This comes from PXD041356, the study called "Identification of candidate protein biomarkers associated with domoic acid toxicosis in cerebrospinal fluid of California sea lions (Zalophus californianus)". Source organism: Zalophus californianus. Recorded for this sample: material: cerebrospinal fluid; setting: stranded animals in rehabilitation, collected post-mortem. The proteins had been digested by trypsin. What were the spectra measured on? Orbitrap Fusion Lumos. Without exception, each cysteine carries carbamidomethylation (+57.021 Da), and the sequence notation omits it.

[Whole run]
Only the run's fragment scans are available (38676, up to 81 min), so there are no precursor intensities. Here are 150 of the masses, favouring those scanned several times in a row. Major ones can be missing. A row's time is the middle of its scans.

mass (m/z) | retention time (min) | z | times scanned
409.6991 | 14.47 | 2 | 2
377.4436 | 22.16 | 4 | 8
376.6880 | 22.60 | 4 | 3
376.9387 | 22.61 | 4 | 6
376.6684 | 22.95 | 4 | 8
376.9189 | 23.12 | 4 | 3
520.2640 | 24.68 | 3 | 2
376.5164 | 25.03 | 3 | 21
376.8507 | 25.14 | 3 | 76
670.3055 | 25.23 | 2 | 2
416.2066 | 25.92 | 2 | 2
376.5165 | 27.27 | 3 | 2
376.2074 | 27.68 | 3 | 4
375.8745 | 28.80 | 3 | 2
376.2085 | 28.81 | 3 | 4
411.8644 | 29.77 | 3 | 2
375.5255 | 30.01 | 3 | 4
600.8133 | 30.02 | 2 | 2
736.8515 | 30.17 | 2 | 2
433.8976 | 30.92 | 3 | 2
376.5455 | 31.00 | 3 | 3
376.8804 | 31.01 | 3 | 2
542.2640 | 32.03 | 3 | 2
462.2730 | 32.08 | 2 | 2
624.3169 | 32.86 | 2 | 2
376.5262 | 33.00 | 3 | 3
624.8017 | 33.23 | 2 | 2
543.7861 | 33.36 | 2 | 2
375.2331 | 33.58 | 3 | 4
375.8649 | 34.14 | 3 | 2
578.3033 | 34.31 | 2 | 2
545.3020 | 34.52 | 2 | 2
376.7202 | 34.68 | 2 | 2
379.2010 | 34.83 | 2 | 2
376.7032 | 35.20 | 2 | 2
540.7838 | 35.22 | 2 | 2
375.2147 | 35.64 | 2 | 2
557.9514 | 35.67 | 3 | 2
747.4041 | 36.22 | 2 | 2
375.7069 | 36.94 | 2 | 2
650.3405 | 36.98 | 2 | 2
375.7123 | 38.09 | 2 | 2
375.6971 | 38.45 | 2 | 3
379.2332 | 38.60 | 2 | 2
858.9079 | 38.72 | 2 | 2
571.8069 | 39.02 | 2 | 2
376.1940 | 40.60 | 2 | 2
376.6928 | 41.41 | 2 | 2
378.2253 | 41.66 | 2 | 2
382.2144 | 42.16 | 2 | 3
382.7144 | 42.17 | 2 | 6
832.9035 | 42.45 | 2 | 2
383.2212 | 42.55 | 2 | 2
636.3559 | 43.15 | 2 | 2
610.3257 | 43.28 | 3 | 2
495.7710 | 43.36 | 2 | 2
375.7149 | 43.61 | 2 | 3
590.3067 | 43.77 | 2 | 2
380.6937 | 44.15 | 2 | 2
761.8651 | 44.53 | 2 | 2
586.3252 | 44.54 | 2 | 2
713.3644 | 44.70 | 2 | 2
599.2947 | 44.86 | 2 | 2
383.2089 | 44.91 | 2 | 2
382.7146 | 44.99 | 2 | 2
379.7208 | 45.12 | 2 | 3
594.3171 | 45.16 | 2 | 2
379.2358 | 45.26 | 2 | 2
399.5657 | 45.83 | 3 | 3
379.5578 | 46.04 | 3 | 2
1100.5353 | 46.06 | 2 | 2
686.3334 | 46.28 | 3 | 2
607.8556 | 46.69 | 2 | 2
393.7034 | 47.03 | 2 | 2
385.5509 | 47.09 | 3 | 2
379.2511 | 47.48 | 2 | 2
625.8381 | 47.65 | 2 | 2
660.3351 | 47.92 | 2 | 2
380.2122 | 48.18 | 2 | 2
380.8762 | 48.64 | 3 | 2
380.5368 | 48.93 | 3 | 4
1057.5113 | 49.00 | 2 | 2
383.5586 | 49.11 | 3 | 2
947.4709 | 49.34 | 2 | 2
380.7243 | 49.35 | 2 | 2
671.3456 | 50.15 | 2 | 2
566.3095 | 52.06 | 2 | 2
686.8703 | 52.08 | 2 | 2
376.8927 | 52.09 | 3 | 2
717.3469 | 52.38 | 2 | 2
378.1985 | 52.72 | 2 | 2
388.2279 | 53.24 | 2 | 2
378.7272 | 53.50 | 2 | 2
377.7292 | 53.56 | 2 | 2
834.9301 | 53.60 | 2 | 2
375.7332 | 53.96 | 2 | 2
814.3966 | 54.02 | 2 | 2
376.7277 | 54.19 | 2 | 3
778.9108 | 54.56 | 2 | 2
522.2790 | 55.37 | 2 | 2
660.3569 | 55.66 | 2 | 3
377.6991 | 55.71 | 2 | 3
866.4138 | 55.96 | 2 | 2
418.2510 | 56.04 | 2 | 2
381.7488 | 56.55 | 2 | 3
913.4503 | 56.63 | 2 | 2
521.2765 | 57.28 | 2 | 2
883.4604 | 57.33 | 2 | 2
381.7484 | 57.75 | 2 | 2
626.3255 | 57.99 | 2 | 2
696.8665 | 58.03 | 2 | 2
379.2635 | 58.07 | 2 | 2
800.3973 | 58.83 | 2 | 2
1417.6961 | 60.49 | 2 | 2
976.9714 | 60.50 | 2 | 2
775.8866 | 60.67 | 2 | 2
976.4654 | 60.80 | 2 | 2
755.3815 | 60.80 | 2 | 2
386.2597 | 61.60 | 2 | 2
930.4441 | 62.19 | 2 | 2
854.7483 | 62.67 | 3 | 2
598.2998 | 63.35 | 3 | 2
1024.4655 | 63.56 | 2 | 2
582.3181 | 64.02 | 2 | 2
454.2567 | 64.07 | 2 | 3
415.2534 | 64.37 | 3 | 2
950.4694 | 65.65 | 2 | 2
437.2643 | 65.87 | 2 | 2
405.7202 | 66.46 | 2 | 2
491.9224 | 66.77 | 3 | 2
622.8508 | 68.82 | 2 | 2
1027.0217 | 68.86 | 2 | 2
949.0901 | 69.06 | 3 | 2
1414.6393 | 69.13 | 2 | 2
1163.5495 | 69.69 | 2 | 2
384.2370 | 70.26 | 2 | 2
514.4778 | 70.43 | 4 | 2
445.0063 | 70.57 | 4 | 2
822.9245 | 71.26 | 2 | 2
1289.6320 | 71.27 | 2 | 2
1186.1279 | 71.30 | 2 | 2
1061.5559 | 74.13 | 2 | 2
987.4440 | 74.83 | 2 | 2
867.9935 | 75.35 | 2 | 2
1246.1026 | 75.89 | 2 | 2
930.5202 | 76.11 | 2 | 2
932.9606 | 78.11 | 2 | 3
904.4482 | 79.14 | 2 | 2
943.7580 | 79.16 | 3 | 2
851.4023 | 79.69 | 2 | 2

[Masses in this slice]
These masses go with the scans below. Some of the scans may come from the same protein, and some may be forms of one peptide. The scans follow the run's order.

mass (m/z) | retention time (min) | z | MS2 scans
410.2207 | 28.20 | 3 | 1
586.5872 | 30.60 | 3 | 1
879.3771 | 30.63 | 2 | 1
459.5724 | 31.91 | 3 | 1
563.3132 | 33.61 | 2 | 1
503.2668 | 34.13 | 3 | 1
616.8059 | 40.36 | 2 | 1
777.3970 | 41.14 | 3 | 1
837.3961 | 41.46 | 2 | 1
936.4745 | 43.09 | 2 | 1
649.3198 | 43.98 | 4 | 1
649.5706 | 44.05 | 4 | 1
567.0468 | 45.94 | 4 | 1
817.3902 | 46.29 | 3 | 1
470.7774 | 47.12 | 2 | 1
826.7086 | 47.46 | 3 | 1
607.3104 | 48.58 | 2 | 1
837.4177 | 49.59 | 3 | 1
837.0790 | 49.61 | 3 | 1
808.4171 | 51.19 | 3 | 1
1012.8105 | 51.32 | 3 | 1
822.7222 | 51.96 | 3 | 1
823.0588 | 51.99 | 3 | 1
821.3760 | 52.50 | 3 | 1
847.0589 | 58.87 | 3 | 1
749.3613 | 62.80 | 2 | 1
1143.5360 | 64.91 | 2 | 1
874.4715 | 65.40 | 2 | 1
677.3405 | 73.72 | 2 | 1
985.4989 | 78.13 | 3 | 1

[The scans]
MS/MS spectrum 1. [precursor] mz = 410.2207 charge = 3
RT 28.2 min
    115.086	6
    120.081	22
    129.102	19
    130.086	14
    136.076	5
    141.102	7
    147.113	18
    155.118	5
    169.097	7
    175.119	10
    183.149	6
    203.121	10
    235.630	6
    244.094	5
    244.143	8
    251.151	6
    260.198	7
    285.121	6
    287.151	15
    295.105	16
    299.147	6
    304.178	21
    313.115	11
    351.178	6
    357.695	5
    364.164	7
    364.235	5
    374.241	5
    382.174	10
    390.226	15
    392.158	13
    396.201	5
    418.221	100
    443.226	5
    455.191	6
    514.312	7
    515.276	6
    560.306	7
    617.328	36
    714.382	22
Fragment ions: 418.221 b3 | 617.328 y6 | 714.382 y7 | 120.081 Imm-F | 304.178 b2 | 129.102 y1-H2O | 147.113 y1 | 287.151 b2-NH3 | 390.226 a3 | 130.086 y1-NH3 | 260.198 y2 | 560.306 y5 | 515.276 b4 | 455.191 internal-PGGEN | 357.695 y7^2+ | 374.241 y3 | 244.094 internal-EN
Peptide call: FRNPPGGENLK, probability 0.99

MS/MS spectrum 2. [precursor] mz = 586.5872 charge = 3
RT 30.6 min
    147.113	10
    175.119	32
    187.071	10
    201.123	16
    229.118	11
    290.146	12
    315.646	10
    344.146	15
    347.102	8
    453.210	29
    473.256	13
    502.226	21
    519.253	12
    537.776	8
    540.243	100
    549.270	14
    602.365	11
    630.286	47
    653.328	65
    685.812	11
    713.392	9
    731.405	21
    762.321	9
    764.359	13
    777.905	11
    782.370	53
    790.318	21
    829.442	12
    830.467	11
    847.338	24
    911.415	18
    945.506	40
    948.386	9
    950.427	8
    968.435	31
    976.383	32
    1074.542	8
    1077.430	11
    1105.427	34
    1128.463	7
Fragment ions: 540.243 y4 | 653.328 y5 | 782.370 y6 | 630.286 b5 | 1105.427 b9 | 175.119 y1 | 976.383 b8 | 968.435 y8 | 453.210 y3 | 847.338 b7 | 502.226 b4 | 790.318 b6 | 911.415 y7 | 201.123 internal-LS | 764.359 y6-H2O | 290.146 y2 | 1077.430 a9 | 187.071 internal-GE | 315.646 b5^2+ | 948.386 a8 | 762.321 a6 | 950.427 y8-H2O | 347.102 internal-CGE | 1128.463 y9
Peptide call: TRDEQCGEELSYDR, probability 0.99
Further peaks fit a co-eluting peptide: VEDVEALDRK [z=2] - 147.113 y1 | 229.118 b2 | 344.146 b3 | 602.365 y5 | 731.405 y6 | 945.506 y8 | 1074.542 y9

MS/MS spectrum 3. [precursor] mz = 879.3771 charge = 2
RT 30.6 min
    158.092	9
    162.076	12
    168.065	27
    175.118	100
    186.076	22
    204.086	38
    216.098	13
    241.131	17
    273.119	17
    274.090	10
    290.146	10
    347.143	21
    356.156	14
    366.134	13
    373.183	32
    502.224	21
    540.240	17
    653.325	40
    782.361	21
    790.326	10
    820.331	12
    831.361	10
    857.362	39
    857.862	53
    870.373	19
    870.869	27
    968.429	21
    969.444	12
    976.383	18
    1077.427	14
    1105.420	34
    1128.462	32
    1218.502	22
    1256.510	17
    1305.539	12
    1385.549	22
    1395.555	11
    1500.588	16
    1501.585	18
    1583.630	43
Same neutral mass as scan 2, at another charge and at about the same time. Recurring here: scan 2's b9, y1, y2, y4, y5, y6, y8 and y9.
Fragment ions: 175.118 y1 | 1583.630 b13 | 653.325 y5 | 1105.420 b9 | 1128.462 y9 | 373.183 b3 | 870.869 parent-H2O^2+ iso1 | 1385.549 y11 | 1218.502 b10 | 782.361 y6 | 968.429 y8 | 502.224 b4 | 870.373 parent-H2O^2+ | 1501.585 y12 iso1 | 976.383 b8 | 273.119 y2-NH3 | 241.131 b2-NH3 | 1256.510 y10 | 540.240 y4 | 1500.588 y12 | 356.156 b3-NH3 | 1077.427 a9 | 820.331 y13-NH3^2+ | 1305.539 b11 | 290.146 y2 | 158.092 y1-NH3
Peptide call: TRDEQCGEELSYDR, probability 0.99

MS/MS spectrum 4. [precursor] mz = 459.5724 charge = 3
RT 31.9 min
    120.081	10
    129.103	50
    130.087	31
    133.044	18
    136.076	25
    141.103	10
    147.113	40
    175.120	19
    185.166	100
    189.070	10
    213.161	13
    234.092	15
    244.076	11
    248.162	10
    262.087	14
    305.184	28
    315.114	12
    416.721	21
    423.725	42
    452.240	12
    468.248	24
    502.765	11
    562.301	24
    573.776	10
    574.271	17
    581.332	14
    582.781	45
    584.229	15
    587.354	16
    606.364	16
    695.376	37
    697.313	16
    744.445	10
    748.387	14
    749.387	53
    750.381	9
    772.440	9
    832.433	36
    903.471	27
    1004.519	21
Fragment ions: 185.166 a2 | 129.103 y1-H2O | 582.781 y10^2+ | 147.113 y1 | 695.376 y6 | 832.433 y7 | 130.087 y1-NH3 | 305.184 y3 | 903.471 y8 | 136.076 Imm-Y | 468.248 y4 | 416.721 y7^2+ | 1004.519 y9 | 133.044 Imm-C(cam) | 574.271 y10-NH3^2+ | 234.092 internal-CT-CO | 262.087 internal-CT | 581.332 y5 | 213.161 b2 | 452.240 y8^2+ | 502.765 y9^2+ | 244.076 internal-CT-H2O | 248.162 y2 | 573.776 y10-H2O^2+
Peptide call: VICTAHNLYGTK, probability 0.99

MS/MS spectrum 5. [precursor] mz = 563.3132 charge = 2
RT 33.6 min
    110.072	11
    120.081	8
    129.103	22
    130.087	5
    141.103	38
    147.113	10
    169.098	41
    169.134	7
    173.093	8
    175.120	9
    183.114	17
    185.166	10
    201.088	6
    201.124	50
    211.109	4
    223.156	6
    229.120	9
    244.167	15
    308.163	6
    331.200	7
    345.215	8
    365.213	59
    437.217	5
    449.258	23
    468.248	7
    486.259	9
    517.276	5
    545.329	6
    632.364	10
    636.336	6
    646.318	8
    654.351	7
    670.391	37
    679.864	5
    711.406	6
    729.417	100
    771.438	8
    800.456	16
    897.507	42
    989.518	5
Fragment ions: 729.417 y7 | 365.213 y7^2+ | 201.124 a2 | 897.507 y9 | 169.098 internal-PA | 141.103 internal-PA-CO | 449.258 y9^2+ | 129.103 y1-H2O | 800.456 y8 | 244.167 y2 | 632.364 y6 | 147.113 y1 | 486.259 internal-PSTVT | 229.120 b2 | 345.215 y3 | 308.163 b3-H2O | 711.406 y7-H2O | 545.329 y5 | 130.087 y1-NH3 | 211.109 b2-H2O
Peptide call: EVPAPSTVTPK, probability 0.99

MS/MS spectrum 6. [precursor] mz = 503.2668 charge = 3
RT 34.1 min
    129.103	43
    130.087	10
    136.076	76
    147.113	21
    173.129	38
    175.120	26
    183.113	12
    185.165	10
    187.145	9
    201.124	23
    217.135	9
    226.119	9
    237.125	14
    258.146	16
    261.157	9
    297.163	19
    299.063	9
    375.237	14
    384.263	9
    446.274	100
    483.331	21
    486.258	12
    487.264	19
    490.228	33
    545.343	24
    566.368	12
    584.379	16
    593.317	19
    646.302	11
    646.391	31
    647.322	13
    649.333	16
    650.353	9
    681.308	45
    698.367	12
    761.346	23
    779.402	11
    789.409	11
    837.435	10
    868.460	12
Fragment ions: -
Peptide call: no peptide assigned

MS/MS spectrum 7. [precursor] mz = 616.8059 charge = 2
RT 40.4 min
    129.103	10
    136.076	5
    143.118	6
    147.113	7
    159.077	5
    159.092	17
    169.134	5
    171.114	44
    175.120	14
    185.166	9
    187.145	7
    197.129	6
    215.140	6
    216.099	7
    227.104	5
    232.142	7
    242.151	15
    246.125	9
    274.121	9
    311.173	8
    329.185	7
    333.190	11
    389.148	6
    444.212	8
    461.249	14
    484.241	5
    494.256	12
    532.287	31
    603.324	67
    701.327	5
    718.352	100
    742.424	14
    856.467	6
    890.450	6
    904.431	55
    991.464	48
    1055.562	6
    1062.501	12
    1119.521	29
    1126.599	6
Fragment ions: 718.352 y7 | 603.324 y6 | 904.431 y8 | 991.464 y9 | 171.114 b2 | 532.287 y5 | 1119.521 y11 | 159.092 Imm-W | 242.151 b3 | 461.249 y4 | 175.120 y1 | 1062.501 y10 | 333.190 y3 | 274.121 internal-SW | 246.125 internal-SW-CO | 311.173 b4-H2O | 232.142 y2 | 216.099 internal-GAS | 329.185 b4 | 143.118 a2 | 389.148 internal-SWD | 159.077 internal-AS | 701.327 b7
Peptide call: LGASWDAAQTGR, probability 0.99

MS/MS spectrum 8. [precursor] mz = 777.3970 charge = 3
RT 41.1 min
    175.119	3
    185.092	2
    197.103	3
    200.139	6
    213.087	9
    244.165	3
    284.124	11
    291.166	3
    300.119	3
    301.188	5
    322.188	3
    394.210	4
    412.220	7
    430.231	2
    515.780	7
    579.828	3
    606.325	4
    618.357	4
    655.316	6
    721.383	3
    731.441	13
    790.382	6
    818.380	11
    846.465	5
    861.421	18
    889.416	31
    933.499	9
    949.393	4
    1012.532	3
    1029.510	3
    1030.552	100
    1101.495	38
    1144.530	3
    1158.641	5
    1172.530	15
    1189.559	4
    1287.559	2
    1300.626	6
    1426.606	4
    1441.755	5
Fragment ions: 1030.552 y9 | 1101.495 b11 | 889.416 b9 | 861.421 a9 | 1172.530 b12 | 731.441 y6 | 818.380 b8 | 284.124 internal-APD | 933.499 y8 | 213.087 internal-PD | 412.220 internal-PDAK | 515.780 y9^2+ | 200.139 internal-AK | 1300.626 b13 | 790.382 a8 | 655.316 b7 | 1441.755 y13 | 846.465 y7 | 1158.641 y10 | 618.357 y5 | 175.119 y1 | 1144.530 a12 | 579.828 y10^2+ | 300.119 internal-PSD | 1012.532 y9-H2O | 197.103 b2-NH3 | 721.383 y13^2+ | 185.092 internal-PS
Peptide call: GRPEAGSYAPDAKPSDIQLTTR, probability 0.99

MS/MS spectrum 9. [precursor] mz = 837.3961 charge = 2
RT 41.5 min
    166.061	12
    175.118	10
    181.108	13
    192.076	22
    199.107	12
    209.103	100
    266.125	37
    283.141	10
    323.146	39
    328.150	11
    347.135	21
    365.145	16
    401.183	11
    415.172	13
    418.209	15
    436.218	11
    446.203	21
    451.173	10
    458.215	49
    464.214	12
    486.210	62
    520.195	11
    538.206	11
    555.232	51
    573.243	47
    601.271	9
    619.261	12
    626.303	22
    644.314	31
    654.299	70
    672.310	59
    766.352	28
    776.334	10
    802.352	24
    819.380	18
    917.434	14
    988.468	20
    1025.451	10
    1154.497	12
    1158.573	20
Fragment ions: 672.310 y6-NH3 | 555.232 b6-H2O | 573.243 b6 | 644.314 y12^2+ | 988.468 y9 | 1158.573 y11 | 917.434 y8 | 328.150 internal-PTE | 601.271 y5-NH3
Peptide call: TSPTEGLANNANDLEK, probability 0.65

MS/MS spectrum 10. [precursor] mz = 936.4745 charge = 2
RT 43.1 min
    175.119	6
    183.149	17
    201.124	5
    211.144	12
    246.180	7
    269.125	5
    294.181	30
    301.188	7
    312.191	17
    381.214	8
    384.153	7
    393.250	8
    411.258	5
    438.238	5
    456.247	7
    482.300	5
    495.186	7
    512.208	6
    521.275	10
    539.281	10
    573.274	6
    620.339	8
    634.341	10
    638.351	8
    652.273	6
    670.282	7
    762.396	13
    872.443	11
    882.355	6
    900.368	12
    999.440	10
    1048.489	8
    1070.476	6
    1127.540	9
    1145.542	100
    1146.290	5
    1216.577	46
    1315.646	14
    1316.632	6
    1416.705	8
Fragment ions: 1145.542 y11 | 1216.577 y12 | 294.181 internal-PLT-H2O | 183.149 internal-PL-CO | 312.191 internal-PLT | 1315.646 y13 | 762.396 y7 | 211.144 internal-PL | 634.341 y6 | 539.281 b6-H2O | 1127.540 y11-H2O | 1048.489 y10 | 1416.705 y14 | 638.351 b7-H2O | 456.247 b5 | 384.153 internal-PGND | 246.180 y2 | 512.208 internal-PGNDQ | 573.274 y11^2+ | 269.125 internal-PGN | 438.238 b5-H2O | 201.124 internal-TV | 411.258 internal-PLTV | 482.300 internal-PLTVA
Peptide call: TGSPLTVAPGNDQSATEVK, probability 0.90

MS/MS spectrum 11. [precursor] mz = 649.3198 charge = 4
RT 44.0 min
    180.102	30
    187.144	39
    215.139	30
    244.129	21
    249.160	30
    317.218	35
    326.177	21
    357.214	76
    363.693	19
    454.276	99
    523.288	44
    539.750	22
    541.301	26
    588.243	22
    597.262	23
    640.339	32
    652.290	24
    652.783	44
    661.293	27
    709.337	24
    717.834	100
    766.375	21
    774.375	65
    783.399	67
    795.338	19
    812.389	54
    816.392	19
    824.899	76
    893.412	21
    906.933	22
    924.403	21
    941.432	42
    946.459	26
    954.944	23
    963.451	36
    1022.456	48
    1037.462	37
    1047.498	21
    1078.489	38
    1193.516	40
Fragment ions: 717.834 y13^2+ | 454.276 y4 | 357.214 b3 | 824.899 y15^2+ | 783.399 b8 | 774.375 y14^2+ | 812.389 y8 | 523.288 b5-H2O | 652.783 y12-NH3^2+ | 941.432 y9 | 1193.516 y11 | 187.144 internal-TL-CO | 1078.489 y10 | 963.451 y18^2+ | 317.218 y3 | 640.339 y6 | 215.139 internal-TL | 661.293 y12^2+ | 946.459 b9 | 541.301 b5 | 652.290 y12-H2O^2+ | 597.262 y11^2+ | 954.944 y18-NH3^2+ | 539.750 y10^2+ | 924.403 y9-NH3 | 326.177 b6-H2O^2+ | 766.375 b8-NH3 | 244.129 b2 | 816.392 y15-NH3^2+ | 363.693 b7^2+
Peptide call: KDLPSQGGYTLLQDHEGDADHGLK, probability 0.99

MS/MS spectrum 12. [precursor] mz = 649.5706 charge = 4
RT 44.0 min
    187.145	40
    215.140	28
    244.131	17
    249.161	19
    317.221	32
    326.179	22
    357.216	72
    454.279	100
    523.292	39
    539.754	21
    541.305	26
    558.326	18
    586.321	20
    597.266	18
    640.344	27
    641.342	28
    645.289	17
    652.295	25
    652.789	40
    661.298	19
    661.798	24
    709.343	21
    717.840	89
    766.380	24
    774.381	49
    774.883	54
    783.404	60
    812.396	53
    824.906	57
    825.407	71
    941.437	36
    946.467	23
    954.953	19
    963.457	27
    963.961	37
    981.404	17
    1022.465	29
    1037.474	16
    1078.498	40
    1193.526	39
Fragment ions: 454.279 y4 | 717.840 y13^2+ | 357.216 b3 | 825.407 y15^2+ iso1 | 783.404 b8 | 824.906 y15^2+ | 774.883 y14^2+ iso1 | 812.396 y8 | 774.381 y14^2+ | 1078.498 y10 | 652.789 y12-NH3^2+ | 187.145 internal-TL-CO | 523.292 b5-H2O | 1193.526 y11 | 963.961 y18^2+ iso1 | 941.437 y9 | 317.221 y3 | 641.342 y6 iso1 | 215.140 internal-TL | 963.457 y18^2+ | 640.344 y6 | 541.305 b5 | 652.295 y12-H2O^2+ | 766.380 b8-NH3 | 661.798 y12^2+ iso1 | 946.467 b9 | 326.179 b6-H2O^2+ | 539.754 y10^2+ | 661.298 y12^2+ | 954.953 y18-NH3^2+ | 597.266 y11^2+ | 244.131 b2
Peptide call: KDLPSQGGYTLLQDHEGDADHGLK with an M+1 precursor, probability 0.99

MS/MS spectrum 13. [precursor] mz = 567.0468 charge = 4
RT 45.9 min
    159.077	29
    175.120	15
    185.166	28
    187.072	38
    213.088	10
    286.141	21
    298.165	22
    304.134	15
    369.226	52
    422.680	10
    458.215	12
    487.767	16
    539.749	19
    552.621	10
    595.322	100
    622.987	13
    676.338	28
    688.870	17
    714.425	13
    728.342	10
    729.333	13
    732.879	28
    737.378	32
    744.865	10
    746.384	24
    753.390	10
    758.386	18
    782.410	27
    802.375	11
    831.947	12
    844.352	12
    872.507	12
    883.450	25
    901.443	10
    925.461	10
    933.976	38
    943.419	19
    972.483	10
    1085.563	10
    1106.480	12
Fragment ions: -
Peptide call: no reliable match

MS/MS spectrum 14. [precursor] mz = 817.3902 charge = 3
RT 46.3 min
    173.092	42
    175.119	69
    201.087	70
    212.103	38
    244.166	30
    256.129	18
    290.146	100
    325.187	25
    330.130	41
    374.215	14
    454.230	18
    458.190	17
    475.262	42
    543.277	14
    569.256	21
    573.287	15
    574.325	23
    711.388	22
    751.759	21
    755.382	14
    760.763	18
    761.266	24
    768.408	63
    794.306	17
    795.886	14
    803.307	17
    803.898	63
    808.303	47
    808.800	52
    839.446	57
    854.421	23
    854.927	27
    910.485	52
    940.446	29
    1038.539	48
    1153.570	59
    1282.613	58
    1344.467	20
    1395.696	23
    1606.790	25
Fragment ions: 201.087 b2 | 175.119 y1 | 768.408 y7 | 803.898 y15^2+ | 1153.570 y11 | 1282.613 y12 | 839.446 y8 | 910.485 y9 | 1038.539 y10 | 173.092 a2 | 475.262 y4 | 330.130 b3 | 212.103 internal-PN | 940.446 y18^2+ | 854.927 y16^2+ iso1 | 325.187 internal-PNL | 1606.790 y15 | 574.325 y5 | 1395.696 y13 | 854.421 y16^2+ | 711.388 y6 | 569.256 internal-PNLED | 454.230 internal-PNLE | 458.190 b5 | 374.215 y3
Peptide call: AEEAGIGDTPNLEDQAAGHVTQAR, probability 0.99

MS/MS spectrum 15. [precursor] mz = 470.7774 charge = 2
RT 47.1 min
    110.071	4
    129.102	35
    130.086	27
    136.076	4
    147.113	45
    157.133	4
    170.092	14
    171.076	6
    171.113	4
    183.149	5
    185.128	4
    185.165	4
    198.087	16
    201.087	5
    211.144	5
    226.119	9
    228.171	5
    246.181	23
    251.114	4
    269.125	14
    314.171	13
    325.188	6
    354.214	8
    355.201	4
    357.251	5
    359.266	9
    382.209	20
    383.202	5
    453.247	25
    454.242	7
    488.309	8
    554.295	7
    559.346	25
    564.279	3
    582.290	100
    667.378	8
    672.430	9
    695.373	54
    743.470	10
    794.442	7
Fragment ions: 582.290 b5 | 695.373 b6 | 147.113 y1 | 129.102 y1-H2O | 130.086 y1-NH3 | 246.181 y2 | 359.266 y3 | 667.378 a6 | 794.442 b7 | 554.295 a5 | 228.171 y2-H2O | 171.113 internal-LG | 136.076 Imm-Y | 564.279 b5-H2O
Peptide call: TFLGYLVK, probability 0.50

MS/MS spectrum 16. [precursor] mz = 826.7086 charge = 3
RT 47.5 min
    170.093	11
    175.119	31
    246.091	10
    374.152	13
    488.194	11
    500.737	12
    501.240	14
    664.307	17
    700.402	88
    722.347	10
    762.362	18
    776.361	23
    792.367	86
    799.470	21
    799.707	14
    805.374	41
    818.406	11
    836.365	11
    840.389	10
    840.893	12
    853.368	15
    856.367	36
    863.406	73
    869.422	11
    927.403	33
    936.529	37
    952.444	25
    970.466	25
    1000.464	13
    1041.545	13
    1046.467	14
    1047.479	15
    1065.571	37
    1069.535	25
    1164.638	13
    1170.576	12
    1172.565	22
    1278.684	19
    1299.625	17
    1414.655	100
Fragment ions: 1414.655 b12 | 792.367 y8-CH4SO | 863.406 y9-CH4SO | 805.374 parent-CH4SO^3+ | 856.367 y8 | 927.403 y9 | 175.119 y1 | 970.466 b8 | 1069.535 b9 | 776.361 b13^2+ | 1299.625 b11 | 664.307 y6-CH4SO | 501.240 y5-CH4SO | 1041.545 a9 | 1000.464 y10-CH4SO | 1170.576 b10 | 840.893 b15^2+ iso1 | 869.422 b7 | 722.347 b6 | 840.389 b15^2+
Peptide call: [+42.0106]-AEPRPEFTVTEDHAGAYGM[+15.9949]GER, probability 0.99

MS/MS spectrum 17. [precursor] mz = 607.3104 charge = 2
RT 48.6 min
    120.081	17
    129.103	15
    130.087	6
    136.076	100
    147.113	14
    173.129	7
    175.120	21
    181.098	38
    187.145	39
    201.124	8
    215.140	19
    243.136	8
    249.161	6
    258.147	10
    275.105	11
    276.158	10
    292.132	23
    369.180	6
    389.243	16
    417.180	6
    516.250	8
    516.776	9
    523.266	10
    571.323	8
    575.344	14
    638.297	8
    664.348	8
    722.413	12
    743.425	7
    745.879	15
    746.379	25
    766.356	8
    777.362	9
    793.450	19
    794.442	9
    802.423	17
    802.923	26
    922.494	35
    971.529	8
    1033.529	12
Fragment ions: 136.076 Imm-Y | 922.494 y8 | 292.132 b2 | 215.140 internal-IE-CO | 793.450 y7 | 120.081 Imm-F | 389.243 y3 | 129.103 y1-H2O | 147.113 y1 | 575.344 y5 | 722.413 y6 | 1033.529 y9-NH3 | 275.105 b2-NH3 | 258.147 y2-H2O | 276.158 y2 | 516.776 y9-H2O^2+ | 243.136 internal-IE | 130.087 y1-NH3
Peptide call: YQEAFSVIEK, probability 0.99

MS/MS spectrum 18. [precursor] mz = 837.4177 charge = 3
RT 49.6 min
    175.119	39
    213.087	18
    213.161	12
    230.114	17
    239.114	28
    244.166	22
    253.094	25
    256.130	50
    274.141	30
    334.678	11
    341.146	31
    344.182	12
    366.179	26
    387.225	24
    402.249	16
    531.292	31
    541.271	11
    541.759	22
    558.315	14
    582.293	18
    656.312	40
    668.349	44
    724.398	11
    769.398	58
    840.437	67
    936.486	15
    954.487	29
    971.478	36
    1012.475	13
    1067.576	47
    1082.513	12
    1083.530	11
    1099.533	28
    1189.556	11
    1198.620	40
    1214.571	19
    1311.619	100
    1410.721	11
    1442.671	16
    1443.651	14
Fragment ions: 1311.619 y11 | 840.437 y7 | 769.398 y6 | 256.130 b3-H2O | 1067.576 b10 | 668.349 y5 | 1198.620 b11 | 656.312 y11^2+ | 175.119 y1 | 971.478 y8 | 341.146 internal-PDQ | 531.292 y4 | 274.141 b3 | 954.487 b9 | 239.114 internal-TH | 1099.533 y9 | 366.179 internal-HEV | 387.225 b4 | 541.759 y9-NH3^2+ | 1214.571 y10 | 213.087 internal-PD | 1442.671 y12 | 402.249 y3 | 936.486 b9-H2O | 1012.475 y17^2+ | 1082.513 y9-NH3 | 213.161 internal-VL | 344.182 internal-TEL | 724.398 b7 | 334.678 y5^2+ | 541.271 y9-H2O^2+
Peptide call: SSVLVTHTELMPDQMATHEVQR with an M+1 precursor, probability 0.99

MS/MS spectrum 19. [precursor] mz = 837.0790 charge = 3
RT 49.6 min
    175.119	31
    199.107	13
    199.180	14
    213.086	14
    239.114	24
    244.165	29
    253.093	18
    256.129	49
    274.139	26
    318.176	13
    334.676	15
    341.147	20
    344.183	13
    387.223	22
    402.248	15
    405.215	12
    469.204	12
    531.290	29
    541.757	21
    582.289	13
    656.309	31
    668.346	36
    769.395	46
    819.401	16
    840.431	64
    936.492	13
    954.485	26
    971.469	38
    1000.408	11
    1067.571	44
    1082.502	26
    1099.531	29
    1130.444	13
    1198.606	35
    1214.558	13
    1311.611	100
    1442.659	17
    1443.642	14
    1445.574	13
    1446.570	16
Fragment ions: 1311.611 y11 | 840.431 y7 | 256.129 b3-H2O | 769.395 y6 | 1067.571 b10 | 971.469 y8 | 668.346 y5 | 1198.606 b11 | 175.119 y1 | 656.309 y11^2+ | 531.290 y4 | 1099.531 y9 | 1082.502 y9-NH3 | 274.139 b3 | 954.485 b9 | 239.114 internal-TH | 387.223 b4 | 541.757 y9-NH3^2+ | 341.147 internal-PDQ | 1442.659 y12 | 334.676 y5^2+ | 402.248 y3 | 213.086 internal-PD | 1214.558 y10 | 344.183 internal-TEL | 469.204 internal-THTE
Peptide call: SSVLVTHTELMPDQMATHEVQR, probability 0.99

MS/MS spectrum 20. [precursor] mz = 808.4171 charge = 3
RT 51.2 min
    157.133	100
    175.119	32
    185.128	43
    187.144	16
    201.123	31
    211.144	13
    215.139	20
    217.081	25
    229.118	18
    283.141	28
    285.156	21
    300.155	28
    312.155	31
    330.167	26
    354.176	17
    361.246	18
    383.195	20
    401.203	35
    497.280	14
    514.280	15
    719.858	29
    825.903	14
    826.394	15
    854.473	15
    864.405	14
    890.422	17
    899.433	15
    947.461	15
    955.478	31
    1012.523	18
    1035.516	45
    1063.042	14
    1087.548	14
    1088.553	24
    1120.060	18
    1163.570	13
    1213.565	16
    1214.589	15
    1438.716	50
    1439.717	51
Fragment ions: 157.133 a2 | 1439.717 y12 iso1 | 1438.716 y12 | 185.128 b2 | 401.203 b4 | 201.123 internal-VT | 312.155 internal-LDT-H2O | 955.478 y16^2+ | 719.858 y12^2+ | 300.155 b3 | 330.167 internal-LDT | 217.081 internal-DT | 215.139 internal-TL | 383.195 b4-H2O | 229.118 internal-LD | 361.246 y3 | 1120.060 y19^2+ | 890.422 y15-NH3^2+ | 1213.565 y10 | 187.144 internal-TL-CO | 854.473 y7 | 825.903 y14-NH3^2+
Peptide call: ALDTLLEQTPKEDDEHQVTIK, probability 0.90

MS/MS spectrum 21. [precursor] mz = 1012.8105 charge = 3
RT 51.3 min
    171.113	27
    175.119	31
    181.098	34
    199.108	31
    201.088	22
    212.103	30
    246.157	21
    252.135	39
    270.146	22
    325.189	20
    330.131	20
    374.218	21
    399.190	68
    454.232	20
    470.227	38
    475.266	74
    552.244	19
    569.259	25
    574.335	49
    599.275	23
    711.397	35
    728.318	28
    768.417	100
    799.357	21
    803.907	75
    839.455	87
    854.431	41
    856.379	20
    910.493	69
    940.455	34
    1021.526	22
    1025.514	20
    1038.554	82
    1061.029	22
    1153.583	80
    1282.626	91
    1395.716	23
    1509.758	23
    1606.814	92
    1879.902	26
Compared with scan 14, the neutral mass is about 586.26 Da heavier. The peaks in common include that scan's y10, y11, y12, y13, y15, y15^2+, y16^2+ and y18^2+.
Fragment ions: 768.417 y7 | 1606.814 y15 | 1282.626 y12 | 839.455 y8 | 1038.554 y10 | 1153.583 y11 | 803.907 y15^2+ | 475.266 y4 | 910.493 y9 | 399.190 internal-PTAE | 574.335 y5 | 854.431 y16^2+ | 252.135 internal-PTA-H2O | 470.227 internal-PTAEA | 711.397 y6 | 181.098 internal-TP-H2O | 940.455 y18^2+ | 199.108 internal-TP | 175.119 y1 | 212.103 internal-PN | 171.113 internal-GI | 1879.902 y18 | 569.259 b6-H2O | 1395.716 y13 | 1509.758 y14 | 599.275 internal-PTAEAE | 1021.526 y10-NH3 | 270.146 internal-PTA | 1061.029 y21^2+ | 201.088 internal-AE | 246.157 y2 | 374.218 y3 | 325.189 internal-PNL | 330.131 internal-EAE | 1025.514 y20^2+ | 454.232 internal-PNLE
Peptide call: STPTAEAEEAGIGDTPNLEDQAAGHVTQAR, probability 0.99

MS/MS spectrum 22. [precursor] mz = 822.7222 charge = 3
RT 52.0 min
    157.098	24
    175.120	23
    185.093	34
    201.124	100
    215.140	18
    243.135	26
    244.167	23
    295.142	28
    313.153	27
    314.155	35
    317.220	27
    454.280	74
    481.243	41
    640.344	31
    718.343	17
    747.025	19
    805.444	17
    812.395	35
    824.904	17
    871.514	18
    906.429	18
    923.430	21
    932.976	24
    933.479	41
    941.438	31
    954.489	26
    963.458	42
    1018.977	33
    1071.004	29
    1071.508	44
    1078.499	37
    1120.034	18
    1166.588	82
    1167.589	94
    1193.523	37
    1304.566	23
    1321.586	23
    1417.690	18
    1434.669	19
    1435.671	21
Relative to scan 11, the neutral mass is about 128.11 Da lighter. Recurring here: scan 11's y4, y6, y8, y9, y10, y11, y15^2+ and y18^2+.
Fragment ions: 201.124 a2 | 454.280 y4 | 1071.508 y20^2+ iso1 | 963.458 y18^2+ | 1078.499 y10 | 1193.523 y11 | 812.395 y8 | 185.093 internal-PS | 1018.977 y19-NH3^2+ | 941.438 y9 | 640.344 y6 | 1071.004 y20^2+ | 295.142 internal-PSQ-H2O | 313.153 internal-PSQ | 317.220 y3 | 157.098 internal-PS-CO | 1321.586 y12 | 1304.566 y12-NH3 | 923.430 y9-H2O | 1435.671 y13 iso1 | 1434.669 y13 | 215.140 internal-TL | 906.429 y16^2+ | 824.904 y15^2+
Peptide call: DLPSQGGYTLLQDHEGDADHGLK, probability 0.99

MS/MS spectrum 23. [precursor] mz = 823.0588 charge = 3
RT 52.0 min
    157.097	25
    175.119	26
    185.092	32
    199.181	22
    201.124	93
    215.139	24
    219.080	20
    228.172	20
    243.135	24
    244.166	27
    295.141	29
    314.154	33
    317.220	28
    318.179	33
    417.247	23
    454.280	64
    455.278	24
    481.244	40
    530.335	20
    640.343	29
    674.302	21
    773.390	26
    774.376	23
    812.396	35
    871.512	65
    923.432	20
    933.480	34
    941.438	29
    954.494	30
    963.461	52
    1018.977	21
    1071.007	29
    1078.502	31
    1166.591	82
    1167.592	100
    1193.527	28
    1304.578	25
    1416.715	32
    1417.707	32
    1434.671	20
Fragment ions: 201.124 a2 | 454.280 y4 | 963.461 y18^2+ | 812.396 y8 | 1078.502 y10 | 1071.007 y20^2+ | 640.343 y6 | 941.438 y9 | 1193.527 y11 | 317.220 y3 | 774.376 y14^2+ | 1018.977 y19-NH3^2+ | 1434.671 y13 | 923.432 y9-H2O
Peptide call: DLPSQGGYTLLQDHEGDADHGLK with an M+1 precursor, probability 0.99

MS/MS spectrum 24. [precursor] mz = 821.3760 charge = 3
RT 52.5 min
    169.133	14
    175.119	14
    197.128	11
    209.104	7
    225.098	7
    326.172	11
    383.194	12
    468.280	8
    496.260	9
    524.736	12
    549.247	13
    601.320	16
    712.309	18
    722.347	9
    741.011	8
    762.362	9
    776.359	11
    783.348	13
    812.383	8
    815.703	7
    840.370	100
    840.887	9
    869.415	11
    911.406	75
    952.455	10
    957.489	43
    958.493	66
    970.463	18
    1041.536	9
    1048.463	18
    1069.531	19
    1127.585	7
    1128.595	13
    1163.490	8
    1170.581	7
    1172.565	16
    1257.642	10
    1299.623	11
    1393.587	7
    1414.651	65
Against scan 16, the neutral mass is about 16.00 Da lighter. Recurring here: scan 16's b7, b8, b9, b10, b11, b12, b13^2+ and y1. Shifted by that mass: that scan's y8 to 840.370, y9 to 911.406.
Fragment ions: 840.370 y8 | 911.406 y9 | 1414.651 b12 | 1069.531 b9 | 1048.463 y10 | 970.463 b8 | 712.309 y6 | 175.119 y1 | 549.247 y5 | 783.348 y7 | 524.736 y10^2+ | 1299.623 b11 | 776.359 b13^2+ | 869.415 b7 | 952.455 b8-H2O | 722.347 b6 | 1041.536 a9 | 1163.490 y11 | 815.703 parent-NH3^3+ | 1170.581 b10 | 1393.587 y13 | 209.104 internal-HA
Peptide call: [+42.0106]-AEPRPEFTVTEDHAGAYGMGER, probability 0.99

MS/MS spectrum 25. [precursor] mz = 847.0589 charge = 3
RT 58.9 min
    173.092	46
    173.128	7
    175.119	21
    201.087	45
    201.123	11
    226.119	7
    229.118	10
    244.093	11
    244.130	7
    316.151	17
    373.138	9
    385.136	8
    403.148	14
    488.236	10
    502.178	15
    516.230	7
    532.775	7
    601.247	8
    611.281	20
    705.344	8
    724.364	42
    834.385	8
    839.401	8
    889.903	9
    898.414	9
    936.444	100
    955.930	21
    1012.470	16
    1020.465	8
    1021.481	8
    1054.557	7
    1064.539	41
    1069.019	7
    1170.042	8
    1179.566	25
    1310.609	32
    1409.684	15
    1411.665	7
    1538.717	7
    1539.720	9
Fragment ions: 936.444 y8 | 173.092 a2 | 201.087 b2 | 724.364 y6 | 1064.539 y9 | 1310.609 y11 | 1179.566 y10 | 955.930 y16^2+ | 175.119 y1 | 611.281 y5 | 316.151 internal-SDL | 1012.470 y17^2+ | 502.178 internal-DQEE | 1409.684 y12 | 403.148 b4 | 201.123 internal-DL-CO | 244.093 internal-DQ | 229.118 internal-DL | 488.236 a5 | 373.138 internal-DQE | 889.903 y15-NH3^2+ | 898.414 y15^2+ | 1539.720 y13 iso1 | 385.136 b4-H2O | 1170.042 y20^2+ | 839.401 y7 | 705.344 y12^2+ | 834.385 y14^2+ | 516.230 b5 | 1069.019 y18^2+ | 1538.717 y13 | 244.130 internal-DK | 532.775 y9^2+
Peptide call: AESDLLDQEEVMDKPDIGSYER, probability 0.99

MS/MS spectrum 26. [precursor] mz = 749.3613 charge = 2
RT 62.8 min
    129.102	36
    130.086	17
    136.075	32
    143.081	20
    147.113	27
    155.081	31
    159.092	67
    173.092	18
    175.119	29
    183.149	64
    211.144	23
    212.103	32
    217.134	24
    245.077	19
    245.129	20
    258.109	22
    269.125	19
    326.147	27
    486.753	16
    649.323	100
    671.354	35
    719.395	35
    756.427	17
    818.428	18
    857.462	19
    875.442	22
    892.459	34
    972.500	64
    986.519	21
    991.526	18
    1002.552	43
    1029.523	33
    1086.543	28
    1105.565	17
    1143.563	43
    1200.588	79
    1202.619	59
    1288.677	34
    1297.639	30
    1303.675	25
Fragment ions: 649.323 y13^2+ | 1200.588 y12 | 972.500 y8 | 1143.563 y11 | 671.354 y5 | 1029.523 y9 | 212.103 internal-PGG | 1297.639 y13 | 175.119 y1 | 1086.543 y10 | 326.147 internal-PGGGG | 875.442 y7 | 269.125 internal-PGGG | 818.428 y6 | 173.092 a2 | 486.753 y8^2+
Peptide call: AEPGGGGPGFTFTFR, probability 0.99

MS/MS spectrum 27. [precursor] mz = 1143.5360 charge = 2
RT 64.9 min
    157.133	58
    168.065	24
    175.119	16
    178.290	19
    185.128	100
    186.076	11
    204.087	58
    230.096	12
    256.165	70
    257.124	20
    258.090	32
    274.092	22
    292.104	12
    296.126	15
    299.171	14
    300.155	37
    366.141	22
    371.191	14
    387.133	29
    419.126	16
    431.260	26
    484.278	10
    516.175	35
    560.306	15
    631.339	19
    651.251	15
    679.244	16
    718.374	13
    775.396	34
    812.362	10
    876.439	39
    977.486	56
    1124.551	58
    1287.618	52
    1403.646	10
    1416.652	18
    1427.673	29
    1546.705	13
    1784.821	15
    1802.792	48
Fragment ions: 185.128 b2 | 256.165 b3 | 1124.551 y11 | 157.133 a2 | 977.486 y10 | 1287.618 y12 | 1802.792 y16 | 876.439 y9 | 300.155 internal-ALD | 516.175 internal-PCEE | 775.396 y8 | 258.090 internal-PC | 387.133 internal-PCE | 431.260 y4 | 631.339 y6 | 1416.652 y13 | 560.306 y5 | 718.374 y7 | 230.096 internal-PC-CO | 484.278 b5
Peptide call: ALALDPCEEYFTTGSAEGNIK, probability 0.99

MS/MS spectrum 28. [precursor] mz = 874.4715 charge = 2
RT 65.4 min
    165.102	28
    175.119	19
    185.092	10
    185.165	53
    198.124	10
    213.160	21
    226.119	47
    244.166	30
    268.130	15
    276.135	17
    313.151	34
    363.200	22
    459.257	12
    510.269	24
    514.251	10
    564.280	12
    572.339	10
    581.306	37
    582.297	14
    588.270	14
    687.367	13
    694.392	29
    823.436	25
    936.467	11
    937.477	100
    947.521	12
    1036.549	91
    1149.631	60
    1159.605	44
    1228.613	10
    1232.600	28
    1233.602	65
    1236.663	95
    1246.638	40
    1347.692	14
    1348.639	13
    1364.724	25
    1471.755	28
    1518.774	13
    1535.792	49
Fragment ions: 937.477 y8 | 1236.663 y11 | 1036.549 y9 | 1149.631 y10 | 185.165 a2 | 1535.792 y14 | 581.306 y5 | 694.392 y6 | 1364.724 y12 | 823.436 y7 | 510.269 y4 | 363.200 y3 | 213.160 b2 | 175.119 y1 | 1347.692 y12-NH3 | 1518.774 y14-NH3 | 564.280 y5-NH3
Peptide call: VIGNQSLVNELAFTSR, probability 0.99

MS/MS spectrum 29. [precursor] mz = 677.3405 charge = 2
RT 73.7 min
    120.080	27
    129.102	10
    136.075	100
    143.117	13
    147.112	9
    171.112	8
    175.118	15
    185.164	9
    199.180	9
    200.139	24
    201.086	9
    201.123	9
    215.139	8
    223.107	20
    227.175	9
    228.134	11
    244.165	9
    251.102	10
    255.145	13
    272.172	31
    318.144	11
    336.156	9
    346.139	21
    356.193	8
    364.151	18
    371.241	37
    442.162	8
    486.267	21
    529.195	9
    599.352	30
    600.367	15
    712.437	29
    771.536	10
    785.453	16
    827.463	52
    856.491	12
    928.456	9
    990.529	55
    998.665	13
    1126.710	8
Fragment ions: 136.075 Imm-Y | 990.529 y8 | 827.463 y7 | 371.241 y3 | 272.172 y2 | 599.352 y5 | 712.437 y6 | 346.139 b3-H2O | 486.267 y4 | 223.107 internal-SY-CO | 364.151 b3 | 175.118 y1 | 255.145 y2-NH3 | 251.102 internal-SY | 336.156 a3 | 529.195 internal-SYYD | 227.175 internal-IL | 199.180 internal-IL-CO | 201.086 b2 | 442.162 internal-YYD
Peptide call: [+42.0106]-ASYYDILDVPR, probability 0.99

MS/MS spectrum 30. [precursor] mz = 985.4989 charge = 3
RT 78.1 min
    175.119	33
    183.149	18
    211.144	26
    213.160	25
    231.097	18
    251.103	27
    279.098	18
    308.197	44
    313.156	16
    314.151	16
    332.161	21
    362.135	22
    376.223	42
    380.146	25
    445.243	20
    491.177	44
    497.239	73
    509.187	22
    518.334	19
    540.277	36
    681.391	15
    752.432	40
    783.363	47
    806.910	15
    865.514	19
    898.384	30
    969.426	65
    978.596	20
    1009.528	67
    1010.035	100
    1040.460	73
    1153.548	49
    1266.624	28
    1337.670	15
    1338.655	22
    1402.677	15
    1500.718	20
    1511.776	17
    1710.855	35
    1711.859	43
Fragment ions: 1010.035 y18^2+ iso1 | 1040.460 y9 | 1009.528 y18^2+ | 969.426 y8 | 1153.548 y10 | 783.363 y6 | 308.197 internal-IPP | 491.177 b4-H2O | 1711.859 y15 iso1 | 540.277 y4 | 1710.855 y15 | 175.119 y1 | 898.384 y7 | 1266.624 y11 | 251.103 a2 | 211.144 internal-IP | 380.146 b3 | 509.187 b4 | 362.135 b3-H2O | 445.243 internal-PLYA | 1500.718 y13 | 518.334 internal-PPLPL | 183.149 internal-IP-CO | 231.097 internal-TE | 279.098 b2 | 681.391 internal-PPLPLY | 1337.670 y12
Peptide call: DYTEIDSIPPLPLYALLAADQDTTYR, probability 0.99

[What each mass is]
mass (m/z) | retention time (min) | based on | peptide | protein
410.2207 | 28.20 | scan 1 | FRNPPGGENLK | TMEM30A
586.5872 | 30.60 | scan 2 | TRDEQCGEELSYDR | MLC1
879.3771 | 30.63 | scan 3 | TRDEQCGEELSYDR | MLC1
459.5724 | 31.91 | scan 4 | VICTAHNLYGTK | MAG
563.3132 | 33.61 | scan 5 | EVPAPSTVTPK | ATP2B3
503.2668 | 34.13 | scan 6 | no label | -
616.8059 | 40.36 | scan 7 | LGASWDAAQTGR | MLC1
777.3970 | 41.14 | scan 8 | GRPEAGSYAPDAKPSDIQLTTR | MLC1
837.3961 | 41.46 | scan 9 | TSPTEGLANNANDLEK (uncertain) | ATP2B3, if the peptide is right
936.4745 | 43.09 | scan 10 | TGSPLTVAPGNDQSATEVK | SGIP1
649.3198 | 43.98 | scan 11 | KDLPSQGGYTLLQDHEGDADHGLK | MAPT
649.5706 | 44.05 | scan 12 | KDLPSQGGYTLLQDHEGDADHGLK with an M+1 precursor | MAPT
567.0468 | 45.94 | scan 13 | no label | -
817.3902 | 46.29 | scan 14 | AEEAGIGDTPNLEDQAAGHVTQAR | MAPT
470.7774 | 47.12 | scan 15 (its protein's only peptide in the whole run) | TFLGYLVK (uncertain) | EPG5, if the peptide is right (rests on one peptide)
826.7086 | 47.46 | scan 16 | [+42.0106]-AEPRPEFTVTEDHAGAYGM[+15.9949]GER | MAPT
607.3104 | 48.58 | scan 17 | YQEAFSVIEK | ECH1
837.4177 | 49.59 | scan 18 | SSVLVTHTELMPDQMATHEVQR with an M+1 precursor | DMXL2
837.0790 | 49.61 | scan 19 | SSVLVTHTELMPDQMATHEVQR | DMXL2
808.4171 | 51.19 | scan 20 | ALDTLLEQTPKEDDEHQVTIK | DMXL2
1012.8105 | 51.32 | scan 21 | STPTAEAEEAGIGDTPNLEDQAAGHVTQAR | MAPT
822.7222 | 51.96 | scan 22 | DLPSQGGYTLLQDHEGDADHGLK | MAPT
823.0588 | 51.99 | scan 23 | DLPSQGGYTLLQDHEGDADHGLK with an M+1 precursor | MAPT
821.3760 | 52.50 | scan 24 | [+42.0106]-AEPRPEFTVTEDHAGAYGMGER | MAPT
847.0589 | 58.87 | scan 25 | AESDLLDQEEVMDKPDIGSYER | DMXL2
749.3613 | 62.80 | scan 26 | AEPGGGGPGFTFTFR | DNAJB2
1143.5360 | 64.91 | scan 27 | ALALDPCEEYFTTGSAEGNIK | DMXL2
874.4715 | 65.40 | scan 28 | VIGNQSLVNELAFTSR | ECH1
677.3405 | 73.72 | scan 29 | [+42.0106]-ASYYDILDVPR | DNAJB2
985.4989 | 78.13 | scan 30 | DYTEIDSIPPLPLYALLAADQDTTYR | DMXL2

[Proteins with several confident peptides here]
- Scans 2, 3, 7 and 8: 3 peptides of Membrane protein MLC1 isoform X1 (MLC1, A0A6J2D7V4). These scans cover residues 2-15, 22-43 and 331-342 of its 373 residues.
- Scans 11, 12, 14, 16, 21, 22, 23 and 24: 5 peptides of Microtubule-associated protein (MAPT, A0A6J2FQ66). These scans cover residues 2-47 and 71-100 of its 483 residues.
- Scans 17 and 28: 2 peptides of Delta(3,5)-Delta(2,4)-dienoyl-CoA isomerase, mitochondrial (ECH1, A0A6J2FD37). These scans cover residues 149-158 and 215-230 of its 328 residues.
- Scans 18, 19, 20, 25, 27 and 30: 5 peptides of DmX-like protein 2 isoform X1 (DMXL2, A0A6J2B7W7). These scans cover residues 325-346, 1418-1443, 1810-1830, 2105-2126 and 2970-2990 of its 3059 residues.
- Scans 26 and 29: 2 peptides of DnaJ homolog subfamily B member 2 isoform X1 (DNAJB2, A0A6J2CNT1). These scans cover residues 2-12 and 83-97 of its 278 residues.